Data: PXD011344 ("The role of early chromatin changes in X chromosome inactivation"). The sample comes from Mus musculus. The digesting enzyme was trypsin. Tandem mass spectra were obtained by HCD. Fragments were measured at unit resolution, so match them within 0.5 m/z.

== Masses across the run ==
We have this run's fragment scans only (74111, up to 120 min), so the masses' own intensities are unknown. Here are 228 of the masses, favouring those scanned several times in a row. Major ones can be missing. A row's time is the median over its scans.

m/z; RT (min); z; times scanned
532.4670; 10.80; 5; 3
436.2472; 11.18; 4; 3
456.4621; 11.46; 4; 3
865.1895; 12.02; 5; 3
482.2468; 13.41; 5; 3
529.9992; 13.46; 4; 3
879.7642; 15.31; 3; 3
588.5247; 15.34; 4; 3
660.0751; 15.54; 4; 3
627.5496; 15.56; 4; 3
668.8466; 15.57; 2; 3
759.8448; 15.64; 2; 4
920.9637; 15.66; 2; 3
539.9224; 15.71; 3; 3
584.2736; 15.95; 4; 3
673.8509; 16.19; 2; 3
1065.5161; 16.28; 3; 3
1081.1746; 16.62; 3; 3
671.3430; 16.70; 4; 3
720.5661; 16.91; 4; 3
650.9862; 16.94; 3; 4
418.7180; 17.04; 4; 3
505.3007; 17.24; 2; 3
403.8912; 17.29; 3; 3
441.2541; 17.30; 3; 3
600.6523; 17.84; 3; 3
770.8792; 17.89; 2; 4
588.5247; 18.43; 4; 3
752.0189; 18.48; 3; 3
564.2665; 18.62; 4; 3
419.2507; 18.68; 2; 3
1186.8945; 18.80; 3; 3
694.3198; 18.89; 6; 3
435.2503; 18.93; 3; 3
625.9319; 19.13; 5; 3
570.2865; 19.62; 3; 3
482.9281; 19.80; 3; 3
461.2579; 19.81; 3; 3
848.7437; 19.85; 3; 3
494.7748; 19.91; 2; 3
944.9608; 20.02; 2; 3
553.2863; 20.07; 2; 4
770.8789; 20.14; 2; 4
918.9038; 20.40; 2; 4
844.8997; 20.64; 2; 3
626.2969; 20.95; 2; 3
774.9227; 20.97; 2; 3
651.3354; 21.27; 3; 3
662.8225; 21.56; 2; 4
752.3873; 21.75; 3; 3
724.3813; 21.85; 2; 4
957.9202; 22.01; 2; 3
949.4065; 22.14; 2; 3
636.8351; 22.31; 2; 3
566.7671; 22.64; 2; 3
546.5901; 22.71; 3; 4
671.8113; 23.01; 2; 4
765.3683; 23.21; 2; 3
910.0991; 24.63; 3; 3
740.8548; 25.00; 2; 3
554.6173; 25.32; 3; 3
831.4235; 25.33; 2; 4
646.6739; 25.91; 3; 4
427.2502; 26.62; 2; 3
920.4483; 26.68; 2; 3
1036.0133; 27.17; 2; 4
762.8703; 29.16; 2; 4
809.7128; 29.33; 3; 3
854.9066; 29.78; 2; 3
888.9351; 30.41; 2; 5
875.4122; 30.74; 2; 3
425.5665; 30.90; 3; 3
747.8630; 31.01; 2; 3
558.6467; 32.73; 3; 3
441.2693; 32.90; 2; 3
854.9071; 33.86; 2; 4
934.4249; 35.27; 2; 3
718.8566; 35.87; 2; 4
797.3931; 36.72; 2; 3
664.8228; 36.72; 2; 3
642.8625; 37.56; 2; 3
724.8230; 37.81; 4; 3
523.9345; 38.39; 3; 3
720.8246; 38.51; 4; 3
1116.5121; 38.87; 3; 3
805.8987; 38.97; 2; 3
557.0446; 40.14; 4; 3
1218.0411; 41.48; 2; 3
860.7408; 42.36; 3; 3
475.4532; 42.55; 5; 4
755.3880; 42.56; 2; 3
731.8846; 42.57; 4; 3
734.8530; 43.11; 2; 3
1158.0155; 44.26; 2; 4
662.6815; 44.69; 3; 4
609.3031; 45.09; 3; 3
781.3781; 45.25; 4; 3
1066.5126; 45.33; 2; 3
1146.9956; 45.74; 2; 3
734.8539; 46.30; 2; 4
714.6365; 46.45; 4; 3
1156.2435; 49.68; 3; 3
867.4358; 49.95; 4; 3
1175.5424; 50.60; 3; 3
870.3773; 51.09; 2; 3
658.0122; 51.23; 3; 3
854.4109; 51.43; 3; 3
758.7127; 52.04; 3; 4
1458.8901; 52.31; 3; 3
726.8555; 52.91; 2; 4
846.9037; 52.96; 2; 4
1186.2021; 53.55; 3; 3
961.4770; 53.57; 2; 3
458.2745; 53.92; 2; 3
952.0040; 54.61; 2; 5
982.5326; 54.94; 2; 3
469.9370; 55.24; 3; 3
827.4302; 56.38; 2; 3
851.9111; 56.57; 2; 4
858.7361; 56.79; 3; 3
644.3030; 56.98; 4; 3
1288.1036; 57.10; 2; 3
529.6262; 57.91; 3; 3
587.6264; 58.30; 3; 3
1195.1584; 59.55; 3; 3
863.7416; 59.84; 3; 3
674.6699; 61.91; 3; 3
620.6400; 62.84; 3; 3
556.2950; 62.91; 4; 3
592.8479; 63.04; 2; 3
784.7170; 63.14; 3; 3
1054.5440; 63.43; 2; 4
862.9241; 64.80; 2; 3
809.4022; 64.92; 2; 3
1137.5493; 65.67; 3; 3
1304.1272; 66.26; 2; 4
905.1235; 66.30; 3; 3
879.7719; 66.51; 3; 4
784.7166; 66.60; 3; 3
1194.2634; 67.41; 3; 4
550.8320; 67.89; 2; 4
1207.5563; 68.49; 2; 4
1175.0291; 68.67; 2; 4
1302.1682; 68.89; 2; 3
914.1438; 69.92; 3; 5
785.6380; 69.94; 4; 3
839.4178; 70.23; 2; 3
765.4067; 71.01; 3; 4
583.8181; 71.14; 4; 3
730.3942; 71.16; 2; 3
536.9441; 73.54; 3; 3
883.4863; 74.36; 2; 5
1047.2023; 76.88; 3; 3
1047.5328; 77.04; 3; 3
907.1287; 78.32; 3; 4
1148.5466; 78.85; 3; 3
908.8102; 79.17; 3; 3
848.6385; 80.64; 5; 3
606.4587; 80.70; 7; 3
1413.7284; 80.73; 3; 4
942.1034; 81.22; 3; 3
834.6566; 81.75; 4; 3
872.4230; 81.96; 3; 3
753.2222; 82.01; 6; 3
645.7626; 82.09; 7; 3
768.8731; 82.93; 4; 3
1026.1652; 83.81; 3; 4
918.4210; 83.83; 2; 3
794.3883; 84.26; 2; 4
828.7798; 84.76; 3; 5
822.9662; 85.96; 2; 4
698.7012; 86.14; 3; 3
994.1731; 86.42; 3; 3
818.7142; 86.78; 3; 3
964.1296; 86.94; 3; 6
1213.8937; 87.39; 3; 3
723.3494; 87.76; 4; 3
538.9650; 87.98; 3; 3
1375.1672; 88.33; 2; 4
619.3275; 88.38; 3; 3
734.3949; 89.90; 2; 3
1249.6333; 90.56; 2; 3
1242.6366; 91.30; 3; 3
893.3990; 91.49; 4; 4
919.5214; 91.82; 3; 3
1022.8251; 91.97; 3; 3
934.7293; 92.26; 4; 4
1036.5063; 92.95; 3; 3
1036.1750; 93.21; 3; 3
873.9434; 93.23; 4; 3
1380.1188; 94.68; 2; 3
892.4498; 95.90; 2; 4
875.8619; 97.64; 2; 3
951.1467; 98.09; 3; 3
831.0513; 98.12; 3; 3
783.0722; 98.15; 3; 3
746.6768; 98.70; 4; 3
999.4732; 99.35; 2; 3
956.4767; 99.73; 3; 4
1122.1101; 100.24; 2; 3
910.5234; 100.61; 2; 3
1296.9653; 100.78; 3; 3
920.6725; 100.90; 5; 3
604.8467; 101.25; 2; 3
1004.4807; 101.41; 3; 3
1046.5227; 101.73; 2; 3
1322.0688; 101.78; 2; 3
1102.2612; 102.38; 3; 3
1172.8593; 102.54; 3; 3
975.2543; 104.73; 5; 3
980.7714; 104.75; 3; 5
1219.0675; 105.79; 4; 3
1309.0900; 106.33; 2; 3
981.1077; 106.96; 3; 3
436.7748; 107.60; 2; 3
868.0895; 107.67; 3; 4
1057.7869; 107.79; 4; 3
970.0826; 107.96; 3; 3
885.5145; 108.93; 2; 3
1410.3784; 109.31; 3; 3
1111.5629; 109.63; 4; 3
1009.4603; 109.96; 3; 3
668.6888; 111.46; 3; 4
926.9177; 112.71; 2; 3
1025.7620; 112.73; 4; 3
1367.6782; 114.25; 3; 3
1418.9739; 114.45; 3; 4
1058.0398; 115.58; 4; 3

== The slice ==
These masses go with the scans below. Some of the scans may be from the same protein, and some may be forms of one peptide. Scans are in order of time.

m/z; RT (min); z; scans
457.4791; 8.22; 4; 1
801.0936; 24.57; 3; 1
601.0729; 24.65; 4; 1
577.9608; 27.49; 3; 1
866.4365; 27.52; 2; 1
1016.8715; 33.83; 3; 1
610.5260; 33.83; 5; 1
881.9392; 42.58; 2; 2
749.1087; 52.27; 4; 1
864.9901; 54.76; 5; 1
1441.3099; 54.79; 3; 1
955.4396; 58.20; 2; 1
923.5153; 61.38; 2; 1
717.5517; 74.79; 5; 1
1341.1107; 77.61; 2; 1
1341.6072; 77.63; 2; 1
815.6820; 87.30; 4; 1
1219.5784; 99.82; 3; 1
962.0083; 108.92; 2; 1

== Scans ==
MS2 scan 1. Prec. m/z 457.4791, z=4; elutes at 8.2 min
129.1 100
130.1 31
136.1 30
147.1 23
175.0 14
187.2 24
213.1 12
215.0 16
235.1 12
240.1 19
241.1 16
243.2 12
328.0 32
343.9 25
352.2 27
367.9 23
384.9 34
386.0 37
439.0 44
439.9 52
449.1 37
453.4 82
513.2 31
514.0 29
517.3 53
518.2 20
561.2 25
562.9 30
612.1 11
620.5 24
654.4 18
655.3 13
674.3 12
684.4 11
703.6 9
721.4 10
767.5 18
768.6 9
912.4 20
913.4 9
Best candidate: KEMAKDVIEEHGPSEK
Confidence in the match: almost certain
From: RNA-binding protein FXR1 (Fxr1, Q61584)
Ion assignments:
y1-H2O	129.1
y1	147.1
b2-H2O	240.1
y6++	328.0
b6++	352.2
y9++	513.2
y5	517.3
y5 M+1	518.2
b15+++ or y15-H2O+++	561.2
y10++	562.9
y11++	620.5
y6	654.4
y12++ or b12++	684.4
b14-H2O++	767.5
y8	912.4
y8 M+1	913.4

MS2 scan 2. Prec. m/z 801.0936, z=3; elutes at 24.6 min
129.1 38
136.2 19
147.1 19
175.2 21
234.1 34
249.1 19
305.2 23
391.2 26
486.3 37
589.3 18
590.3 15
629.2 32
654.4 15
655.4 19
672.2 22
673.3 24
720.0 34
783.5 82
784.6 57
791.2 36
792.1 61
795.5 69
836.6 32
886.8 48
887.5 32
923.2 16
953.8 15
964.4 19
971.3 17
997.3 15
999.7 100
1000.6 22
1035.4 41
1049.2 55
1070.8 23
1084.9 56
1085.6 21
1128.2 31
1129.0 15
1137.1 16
Best candidate: SESVRSPGSSRTEVLVTPAGVASK
Confidence in the match: highly likely
From: Ladinin-1 (Lad1, P57016)
Ion assignments:
y1-H2O	129.1
y1	147.1
y2	234.1
y3	305.2
y7	629.2
b13-H2O++ or b13-NH3++	672.2
precursor-H2O+++	795.5
b16++	836.6
b17++	886.8
b19++	971.3
b20++	999.7
b21++	1049.2
b22++	1084.9
b23++	1128.2

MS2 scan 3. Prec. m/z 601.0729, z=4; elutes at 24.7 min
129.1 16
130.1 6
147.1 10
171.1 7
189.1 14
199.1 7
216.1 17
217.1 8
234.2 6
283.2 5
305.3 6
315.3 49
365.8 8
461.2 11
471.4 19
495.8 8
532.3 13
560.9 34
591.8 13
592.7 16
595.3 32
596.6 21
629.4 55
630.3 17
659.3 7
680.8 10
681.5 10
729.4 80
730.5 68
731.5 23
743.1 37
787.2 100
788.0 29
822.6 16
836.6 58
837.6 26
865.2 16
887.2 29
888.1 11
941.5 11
The same neutral mass as scan 2, at another charge and at about the same time. The peaks in common include scan 2's b16++, y1, y2, y3 and y7.
Best candidate: SESVRSPGSSRTEVLVTPAGVASK
Confidence in the match: almost certain
From: Ladinin-1 (Lad1, P57016)
Ion assignments:
y1-H2O	129.1
y1	147.1
a2	189.1
b2-H2O	199.1
y2-H2O	216.1
y2	234.2
y3	305.3
y7++	315.3
y8++	365.8
y5	461.2
y6	532.3
b17+++	591.8
y7	629.4
y7 M+1	630.3
b13++	680.8
y22+++	729.4
b7	743.1
b15++	787.2
b16++	836.6
b17++ or b9	887.2

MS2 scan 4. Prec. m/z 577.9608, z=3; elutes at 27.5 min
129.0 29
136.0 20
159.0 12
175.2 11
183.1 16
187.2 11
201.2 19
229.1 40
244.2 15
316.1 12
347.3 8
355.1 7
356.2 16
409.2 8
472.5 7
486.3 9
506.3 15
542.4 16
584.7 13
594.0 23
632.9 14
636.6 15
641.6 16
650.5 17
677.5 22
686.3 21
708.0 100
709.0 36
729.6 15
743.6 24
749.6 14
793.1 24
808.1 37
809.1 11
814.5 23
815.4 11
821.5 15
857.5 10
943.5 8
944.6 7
Best candidate: RAQWGSKPSTSLDAEV
Confidence in the match: almost certain
From: Ladinin-1 (Lad1, P57016)
Ion assignments:
a1	129.0
imm W	159.0
y2-H2O	229.1
b3	356.2
b13+++	472.5
b4	542.4
b11++	594.0
b12++	650.5
b6	686.3
b13++	708.0
b14++	743.6
b15++	808.1
b7	814.5
b7 M+1	815.4
y8	821.5

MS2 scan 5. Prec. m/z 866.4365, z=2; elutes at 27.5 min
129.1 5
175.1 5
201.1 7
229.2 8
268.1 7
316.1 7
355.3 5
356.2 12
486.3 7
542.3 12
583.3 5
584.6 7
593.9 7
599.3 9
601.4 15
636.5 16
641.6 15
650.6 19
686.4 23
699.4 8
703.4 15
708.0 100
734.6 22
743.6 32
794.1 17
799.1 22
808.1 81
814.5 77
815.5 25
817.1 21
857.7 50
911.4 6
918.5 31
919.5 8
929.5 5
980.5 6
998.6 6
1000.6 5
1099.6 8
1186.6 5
Same neutral mass as scan 4, at another charge and at about the same time. The peaks in common include that scan's b4, b6, b7, b11++, b12++, b13++, b14++ and b15++.
Best candidate: RAQWGSKPSTSLDAEV
Confidence in the match: almost certain
From: Ladinin-1 (Lad1, P57016)
Ion assignments:
a1	129.1
y2-H2O	229.2
b3	356.2
b4	542.3
b11++	593.9
b5	599.3
b12++	650.6
b6	686.4
b13++	708.0
b14++	743.6
b15-H2O++	799.1
b15++	808.1
b7	814.5
b7 M+1	815.5
precursor-H2O++	857.7
b8	911.4
y9	918.5
y9 M+1	919.5
b9-H2O	980.5
b9	998.6
b10	1099.6
b11	1186.6

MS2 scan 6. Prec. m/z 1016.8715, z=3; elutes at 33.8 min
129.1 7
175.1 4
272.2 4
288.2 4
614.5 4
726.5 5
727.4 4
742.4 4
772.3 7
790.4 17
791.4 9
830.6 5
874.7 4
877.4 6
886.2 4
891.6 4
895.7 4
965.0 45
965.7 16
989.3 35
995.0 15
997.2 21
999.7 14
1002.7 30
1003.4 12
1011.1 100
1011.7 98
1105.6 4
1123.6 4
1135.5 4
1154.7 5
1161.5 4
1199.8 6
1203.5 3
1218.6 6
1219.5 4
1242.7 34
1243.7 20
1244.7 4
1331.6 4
Best candidate: KNVRDEAGRPVQTPAEIDEGFPLTRPR
Confidence in the match: highly likely
From: LOC72520 protein (LOC72520, Q811J2)
Ion assignments:
y1	175.1
y2	272.2
b13++	726.5
b6	742.4
y14-H2O++	790.4
b18++	989.3
precursor-H2O+++	1011.1
b10-H2O	1105.6
b10	1123.6
y22++	1218.6

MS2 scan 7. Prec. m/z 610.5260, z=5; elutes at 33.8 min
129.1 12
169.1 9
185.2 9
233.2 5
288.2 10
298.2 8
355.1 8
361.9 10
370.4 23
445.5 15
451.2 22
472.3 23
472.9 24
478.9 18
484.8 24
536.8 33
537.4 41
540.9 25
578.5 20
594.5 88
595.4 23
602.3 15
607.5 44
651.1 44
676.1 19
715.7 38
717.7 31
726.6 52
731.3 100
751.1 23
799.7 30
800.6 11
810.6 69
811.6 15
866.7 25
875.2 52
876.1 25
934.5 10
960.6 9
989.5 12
Best candidate: KNVRDEAGRPVQTPAEIDEGFPLTRPR
Confidence in the match: highly likely
From: LOC72520 protein (LOC72520, Q811J2)
Ion assignments:
y6++	370.4
y8++	472.3
b13+++	484.8
y9++	536.8
b15+++	540.9
y10++	594.5
y11++	651.1
b12++	676.1
b13-H2O++	717.7
b13++	726.6
y13++	751.1
y14++	799.7
b15++	810.6
b16++	875.2
b18++	989.5

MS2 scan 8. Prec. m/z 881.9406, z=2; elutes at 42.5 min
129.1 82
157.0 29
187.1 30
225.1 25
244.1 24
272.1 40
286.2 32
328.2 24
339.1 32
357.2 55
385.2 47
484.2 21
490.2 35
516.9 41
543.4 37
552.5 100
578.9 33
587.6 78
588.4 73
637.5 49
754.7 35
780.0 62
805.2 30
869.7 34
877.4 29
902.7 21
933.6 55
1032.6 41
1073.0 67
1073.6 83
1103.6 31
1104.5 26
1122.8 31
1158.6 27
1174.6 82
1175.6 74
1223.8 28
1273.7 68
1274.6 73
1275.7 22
Best candidate: TLKEDSTQEAAVLN[Deamidated]GVS
Confidence in the match: more likely than not
From: RNA-binding protein FXR1 (Fxr1, Q61584), if the peptide is right
Ion assignments:
a2 or y2-H2O	187.1
y3-H2O	244.1
y5	490.2
b9++	516.9
b10++	552.5
b12++	637.5
b15++	780.0
b9	1032.6
b10	1103.6
b10 M+1	1104.5
y12-H2O	1158.6
b11	1174.6
b11 M+1	1175.6
b12	1273.7

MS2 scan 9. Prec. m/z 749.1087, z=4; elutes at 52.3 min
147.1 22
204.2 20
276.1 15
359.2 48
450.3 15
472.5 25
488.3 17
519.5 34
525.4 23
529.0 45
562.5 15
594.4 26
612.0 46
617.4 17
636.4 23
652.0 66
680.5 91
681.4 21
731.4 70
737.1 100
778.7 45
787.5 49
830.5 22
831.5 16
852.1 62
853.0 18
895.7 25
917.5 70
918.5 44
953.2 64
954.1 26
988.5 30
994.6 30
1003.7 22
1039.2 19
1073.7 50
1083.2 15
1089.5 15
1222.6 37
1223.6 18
Best candidate: RRTDEDAVLMDGLTESDTASVNENGLGK
Confidence in the match: almost certain
From: a variant or close relative of RNA-binding protein FXR1 (Fxr1, Q61584)
Ion assignments:
y1	147.1
y2	204.2
b8++	472.5
y5	488.3
b14+++	525.4
b9++	529.0
b10++	594.4
y6	617.4
b11++	652.0
b12++	680.5
y7	731.4
b13++	737.1
b14-H2O++	778.7
b14++	787.5
y8	830.5
b15++	852.1
b16++	895.7
y9	917.5
y9 M+1	918.5
b17++	953.2
y10	988.5
b18-H2O++	994.6
b18++	1003.7
b19++	1039.2
b20-H2O++	1073.7
y11	1089.5

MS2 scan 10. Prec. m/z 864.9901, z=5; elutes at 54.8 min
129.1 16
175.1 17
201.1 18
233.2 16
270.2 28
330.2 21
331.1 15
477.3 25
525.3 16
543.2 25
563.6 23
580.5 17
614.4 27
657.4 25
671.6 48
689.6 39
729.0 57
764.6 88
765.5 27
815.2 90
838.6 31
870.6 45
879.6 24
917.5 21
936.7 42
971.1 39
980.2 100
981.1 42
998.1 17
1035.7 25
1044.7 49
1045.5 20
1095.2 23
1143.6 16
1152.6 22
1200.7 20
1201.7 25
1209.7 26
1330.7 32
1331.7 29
Best candidate: SSISSVLKDPDSNPYSLLDNTESDQTADTDASESHHSTNR
Confidence in the match: highly likely
From: RNA-binding protein FXR1 (Fxr1, Q61584)
Ion assignments:
y1 or b2	175.1
b3-H2O	270.2
y4	477.3
b6-H2O	543.2
y10++	563.6
y5	614.4
y12++	671.6
y13++	729.0
y14++	764.6
y15++	815.2
y7	838.6
b9	917.5
y17++	936.7
y18++	980.2
y27+++	998.1
y19++	1044.7
y20++	1095.2
y22-H2O++	1200.7
y22++	1209.7
b13	1330.7
b13 M+1	1331.7

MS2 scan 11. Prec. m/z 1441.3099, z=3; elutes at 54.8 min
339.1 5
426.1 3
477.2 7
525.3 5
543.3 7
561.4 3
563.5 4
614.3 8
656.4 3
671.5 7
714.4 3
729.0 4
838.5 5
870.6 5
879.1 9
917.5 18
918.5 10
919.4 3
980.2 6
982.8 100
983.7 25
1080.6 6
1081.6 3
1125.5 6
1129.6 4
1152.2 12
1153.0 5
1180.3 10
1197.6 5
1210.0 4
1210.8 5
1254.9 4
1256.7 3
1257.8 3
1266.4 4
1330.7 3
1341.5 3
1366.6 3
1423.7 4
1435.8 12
Best candidate: SSISSVLKDPDSNPYSLLDN[Deamidated]TESDQTADTDASESHHSTNR
Confidence in the match: about even
Alternative assignments: SSISSVLKDPDSNPYSLLDNTESDQ[Deamidated]TADTDASESHHSTNR (less likely)
From: RNA-binding protein FXR1 (Fxr1, Q61584), if the peptide is right
Ion assignments (first sequence):
y4	477.2
b6-H2O	543.3
b6	561.4
y10++	563.5
y5	614.3
b7-H2O	656.4
y12++	671.5
b14++	714.4
y13++	729.0
y7	838.5
y16++	879.1
b9	917.5
b9 M+1	918.5
y18++	980.2
y10	1125.5
b11	1129.6
y21++	1152.2
y22++	1210.0
y23++	1266.4
b13	1330.7
y12	1341.5
y25++	1366.6
precursor-H2O+++	1435.8

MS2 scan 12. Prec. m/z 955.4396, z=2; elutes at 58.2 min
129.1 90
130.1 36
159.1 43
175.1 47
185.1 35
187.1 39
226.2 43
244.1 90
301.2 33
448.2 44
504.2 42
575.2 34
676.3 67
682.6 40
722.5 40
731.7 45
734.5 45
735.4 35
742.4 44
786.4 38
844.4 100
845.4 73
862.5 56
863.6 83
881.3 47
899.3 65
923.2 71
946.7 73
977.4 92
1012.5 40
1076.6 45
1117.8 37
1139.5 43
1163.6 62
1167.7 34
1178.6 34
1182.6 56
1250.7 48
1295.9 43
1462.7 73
Best candidate: FGENPDSSVDSVTADLEK
Confidence in the match: almost certain
From: OTU domain-containing protein 6A (Otud6a, Q6IE21)
Ion assignments:
y1-H2O	129.1
b2-H2O	187.1
b4	448.2
y4	504.2
y5	575.2
y6	676.3
y8	862.5
precursor-H2O++	946.7
y9	977.4
y10	1076.6
y11	1163.6
y12	1250.7
y14	1462.7

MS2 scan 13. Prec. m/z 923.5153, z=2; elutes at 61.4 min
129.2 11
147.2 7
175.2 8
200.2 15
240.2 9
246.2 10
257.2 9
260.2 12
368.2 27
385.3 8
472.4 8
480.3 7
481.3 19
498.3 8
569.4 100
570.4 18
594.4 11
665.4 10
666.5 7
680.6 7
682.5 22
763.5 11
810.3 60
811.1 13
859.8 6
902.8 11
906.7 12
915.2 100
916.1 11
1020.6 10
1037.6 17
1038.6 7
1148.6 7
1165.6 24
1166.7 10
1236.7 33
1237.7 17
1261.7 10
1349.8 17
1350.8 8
Best candidate: QVPFNEVRLPPPPDIK
Confidence in the match: almost certain
From: RNA-binding protein FXR1 (Fxr1, Q61584)
Ion assignments:
y1-H2O	129.2
y1	147.2
a2	200.2
y2	260.2
y5	569.4
y5 M+1	570.4
y7	763.5
y14++	810.3

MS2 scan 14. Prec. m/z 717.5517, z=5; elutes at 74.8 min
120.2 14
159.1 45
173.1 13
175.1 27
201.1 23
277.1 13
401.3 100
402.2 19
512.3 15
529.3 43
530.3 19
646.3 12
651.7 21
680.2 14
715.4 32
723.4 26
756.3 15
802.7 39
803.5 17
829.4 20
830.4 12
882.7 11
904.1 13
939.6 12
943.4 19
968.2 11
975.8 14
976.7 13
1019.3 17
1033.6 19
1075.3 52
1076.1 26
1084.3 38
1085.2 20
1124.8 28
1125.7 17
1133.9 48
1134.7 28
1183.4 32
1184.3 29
Best candidate: GSNGAFYKGFIKDVHEDSLTVVFENNWQPER
Confidence in the match: highly likely
From: RNA-binding protein FXR1 (Fxr1, Q61584)
Ion assignments:
imm F	120.2
imm W	159.1
y1	175.1
y3++	201.1
y3	401.3
y3 M+1	402.2
y4-NH3	512.3
y4	529.3
y4 M+1	530.3
b18+++	651.7
b7-NH3	680.2
y5	715.4
b20+++	723.4
b21+++	756.3
y6	829.4
y6 M+1	830.4
y7	943.4
b27+++	1019.3
b19++	1033.6
b20-H2O++	1075.3
b20++	1084.3
b21++	1133.9
b22++	1183.4

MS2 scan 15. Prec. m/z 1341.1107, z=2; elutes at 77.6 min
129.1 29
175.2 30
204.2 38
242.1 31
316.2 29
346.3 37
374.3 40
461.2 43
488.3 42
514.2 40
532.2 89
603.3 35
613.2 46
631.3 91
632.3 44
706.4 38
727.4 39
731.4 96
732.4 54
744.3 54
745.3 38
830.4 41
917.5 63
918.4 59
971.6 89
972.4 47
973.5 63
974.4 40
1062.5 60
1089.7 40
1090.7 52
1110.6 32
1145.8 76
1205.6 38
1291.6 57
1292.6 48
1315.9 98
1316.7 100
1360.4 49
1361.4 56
Relative to scan 9, the neutral mass is about 312.20 Da lighter. Recurring here: scan 9's y2, y5, y7, y8, y9 and y11. Moved by the same mass, divided by the ion's charge: that scan's b8++ to 316.2 (b6++ here).
Best candidate: TDEDAVLMDGLTESDTASVNENGLGK
Confidence in the match: almost certain
From: a variant or close relative of RNA-binding protein FXR1 (Fxr1, Q61584)
Ion assignments:
y1-H2O	129.1
y2	204.2
b6++	316.2
b3	346.3
y4	374.3
b4	461.2
y5	488.3
b5-H2O	514.2
b5	532.2
a6	603.3
b6-H2O	613.2
b6	631.3
b6 M+1	632.3
y7	731.4
y7 M+1	732.4
b7	744.3
y8	830.4
y9	917.5
y11	1089.7
y13	1291.6
y13 M+1	1292.6

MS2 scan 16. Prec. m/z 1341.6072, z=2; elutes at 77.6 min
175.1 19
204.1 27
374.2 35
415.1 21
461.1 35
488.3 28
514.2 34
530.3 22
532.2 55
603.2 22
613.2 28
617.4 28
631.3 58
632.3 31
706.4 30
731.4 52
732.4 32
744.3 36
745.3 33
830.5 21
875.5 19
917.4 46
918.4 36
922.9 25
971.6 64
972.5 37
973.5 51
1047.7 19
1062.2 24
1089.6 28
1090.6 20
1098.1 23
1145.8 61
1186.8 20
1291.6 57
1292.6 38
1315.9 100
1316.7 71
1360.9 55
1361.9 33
Best candidate: TDEDAVLMDGLTESDTASVNENGLGK with an M+1 precursor
Confidence in the match: highly likely
From: a variant or close relative of RNA-binding protein FXR1 (Fxr1, Q61584)
Ion assignments:
y2	204.1
y4	374.2
b4	461.1
y5	488.3
b5-H2O	514.2
b5	532.2
a6	603.2
b6-H2O	613.2
y6	617.4
b6	631.3
b6 M+1	632.3
y7	731.4
y7 M+1	732.4
b7	744.3
y8	830.5
b8	875.5
y9	917.4
y11	1089.6
y11 M+1	1090.6
y13	1291.6
y13 M+1	1292.6

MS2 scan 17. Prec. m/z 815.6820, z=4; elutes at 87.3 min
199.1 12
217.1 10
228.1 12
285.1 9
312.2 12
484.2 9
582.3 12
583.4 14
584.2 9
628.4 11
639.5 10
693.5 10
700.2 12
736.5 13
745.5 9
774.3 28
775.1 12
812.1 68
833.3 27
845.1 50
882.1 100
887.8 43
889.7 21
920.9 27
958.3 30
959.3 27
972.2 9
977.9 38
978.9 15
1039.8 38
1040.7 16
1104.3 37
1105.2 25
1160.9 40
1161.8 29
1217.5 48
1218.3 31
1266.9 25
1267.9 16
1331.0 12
Best candidate: ESIGNVQVLLEYHIAYLKEVEQLRMER
Confidence in the match: almost certain
From: RNA-binding protein FXR1 (Fxr1, Q61584)
Ion assignments:
b2-H2O	199.1
b2	217.1
b3-H2O	312.2
b5-NH3	484.2
b6-H2O	582.3
y16+++	693.5
y17+++	736.5
y18+++	774.3
y19+++	812.1
y13++	833.3
y20+++	845.1
y21+++	887.8
y14++	889.7
y22+++	920.9
y15++	958.3
b17++	972.2
y24+++	977.9
y16++	1039.8
y17++	1104.3
y18++	1160.9
y19++	1217.5
y20++	1266.9
y21++	1331.0

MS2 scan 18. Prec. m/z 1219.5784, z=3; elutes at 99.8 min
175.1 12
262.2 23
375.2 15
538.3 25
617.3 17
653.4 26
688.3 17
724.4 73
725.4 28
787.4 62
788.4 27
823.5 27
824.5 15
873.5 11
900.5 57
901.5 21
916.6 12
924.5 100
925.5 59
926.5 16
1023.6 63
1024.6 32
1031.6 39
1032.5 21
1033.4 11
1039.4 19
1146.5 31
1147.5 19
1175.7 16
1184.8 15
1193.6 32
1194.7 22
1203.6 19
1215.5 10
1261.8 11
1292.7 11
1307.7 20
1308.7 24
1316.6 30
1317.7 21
Best candidate: RTDEDAVLMDGLTESDTASVNENGLVTVADYISR
Confidence in the match: almost certain
From: a variant or close relative of RNA-binding protein FXR1 (Fxr1, Q61584)
Ion assignments:
y1	175.1
y2	262.2
y3	375.2
y4	538.3
b5	617.3
y5	653.4
b6	688.3
y6	724.4
y6 M+1	725.4
b7	787.4
b7 M+1	788.4
y7	823.5
y7 M+1	824.5
b8	900.5
b8 M+1	901.5
b17-H2O++	916.6
y8	924.5
y9	1023.6
y9 M+1	1024.6
b9	1031.6
b9 M+1	1032.5
b10	1146.5
b10 M+1	1147.5
b22++	1175.7
y11	1193.6
y11 M+1	1194.7
b11	1203.6
y12	1307.7
b25-H2O++	1308.7
b12	1316.6

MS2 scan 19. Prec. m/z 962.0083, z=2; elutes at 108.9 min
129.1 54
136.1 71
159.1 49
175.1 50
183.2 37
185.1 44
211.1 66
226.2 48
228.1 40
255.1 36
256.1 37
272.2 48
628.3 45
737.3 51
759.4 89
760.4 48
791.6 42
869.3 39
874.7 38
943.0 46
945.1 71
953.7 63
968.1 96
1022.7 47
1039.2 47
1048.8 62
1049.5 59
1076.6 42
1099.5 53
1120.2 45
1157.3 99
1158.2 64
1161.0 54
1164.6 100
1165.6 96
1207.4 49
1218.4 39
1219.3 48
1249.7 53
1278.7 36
Best candidate: ARGFLEFVEDFIQVPR
Confidence in the match: highly likely
From: RNA-binding protein FXR1 (Fxr1, Q61584)
Ion assignments:
y1	175.1
b2-NH3	211.1
b2	228.1
y2	272.2
y6	759.4
y6 M+1	760.4
b9	1049.5
b10	1164.6
y10	1249.7

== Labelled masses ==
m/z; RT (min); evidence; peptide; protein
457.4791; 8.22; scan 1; KEMAKDVIEEHGPSEK; Fxr1
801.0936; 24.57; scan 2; SESVRSPGSSRTEVLVTPAGVASK; Lad1
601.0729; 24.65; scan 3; SESVRSPGSSRTEVLVTPAGVASK; Lad1
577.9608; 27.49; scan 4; RAQWGSKPSTSLDAEV; Lad1
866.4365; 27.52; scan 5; RAQWGSKPSTSLDAEV; Lad1
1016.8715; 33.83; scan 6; KNVRDEAGRPVQTPAEIDEGFPLTRPR; LOC72520 protein (Q811J2)
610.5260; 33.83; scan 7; KNVRDEAGRPVQTPAEIDEGFPLTRPR; LOC72520 protein (Q811J2)
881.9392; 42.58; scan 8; TLKEDSTQEAAVLN[Deamidated]GVS (uncertain); Fxr1, if the peptide is right
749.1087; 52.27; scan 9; RRTDEDAVLMDGLTESDTASVNENGLGK; a variant or close relative of Fxr1
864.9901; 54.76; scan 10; SSISSVLKDPDSNPYSLLDNTESDQTADTDASESHHSTNR; Fxr1
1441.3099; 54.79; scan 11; SSISSVLKDPDSNPYSLLDN[Deamidated]TESDQTADTDASESHHSTNR (only a guess); Fxr1, if the peptide is right
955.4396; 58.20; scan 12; FGENPDSSVDSVTADLEK; Otud6a
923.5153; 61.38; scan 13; QVPFNEVRLPPPPDIK; Fxr1
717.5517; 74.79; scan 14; GSNGAFYKGFIKDVHEDSLTVVFENNWQPER; Fxr1
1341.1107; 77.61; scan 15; TDEDAVLMDGLTESDTASVNENGLGK; a variant or close relative of Fxr1
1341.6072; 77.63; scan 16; TDEDAVLMDGLTESDTASVNENGLGK with an M+1 precursor; a variant or close relative of Fxr1
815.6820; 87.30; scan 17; ESIGNVQVLLEYHIAYLKEVEQLRMER; Fxr1
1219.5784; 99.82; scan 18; RTDEDAVLMDGLTESDTASVNENGLVTVADYISR; a variant or close relative of Fxr1
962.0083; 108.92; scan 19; ARGFLEFVEDFIQVPR; Fxr1

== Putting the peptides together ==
- Scans 1, 9, 10, 13, 14, 15, 16, 17, 18 and 19: 9 peptides of RNA-binding protein FXR1 (Fxr1, Q61584) or of its close relatives. Scans 8 and 11 may belong here too.
- Scans 2, 3, 4 and 5: 2 peptides of Ladinin-1 (Lad1, P57016). These scans cover residues 429-452 and 513-528 of its 528 residues.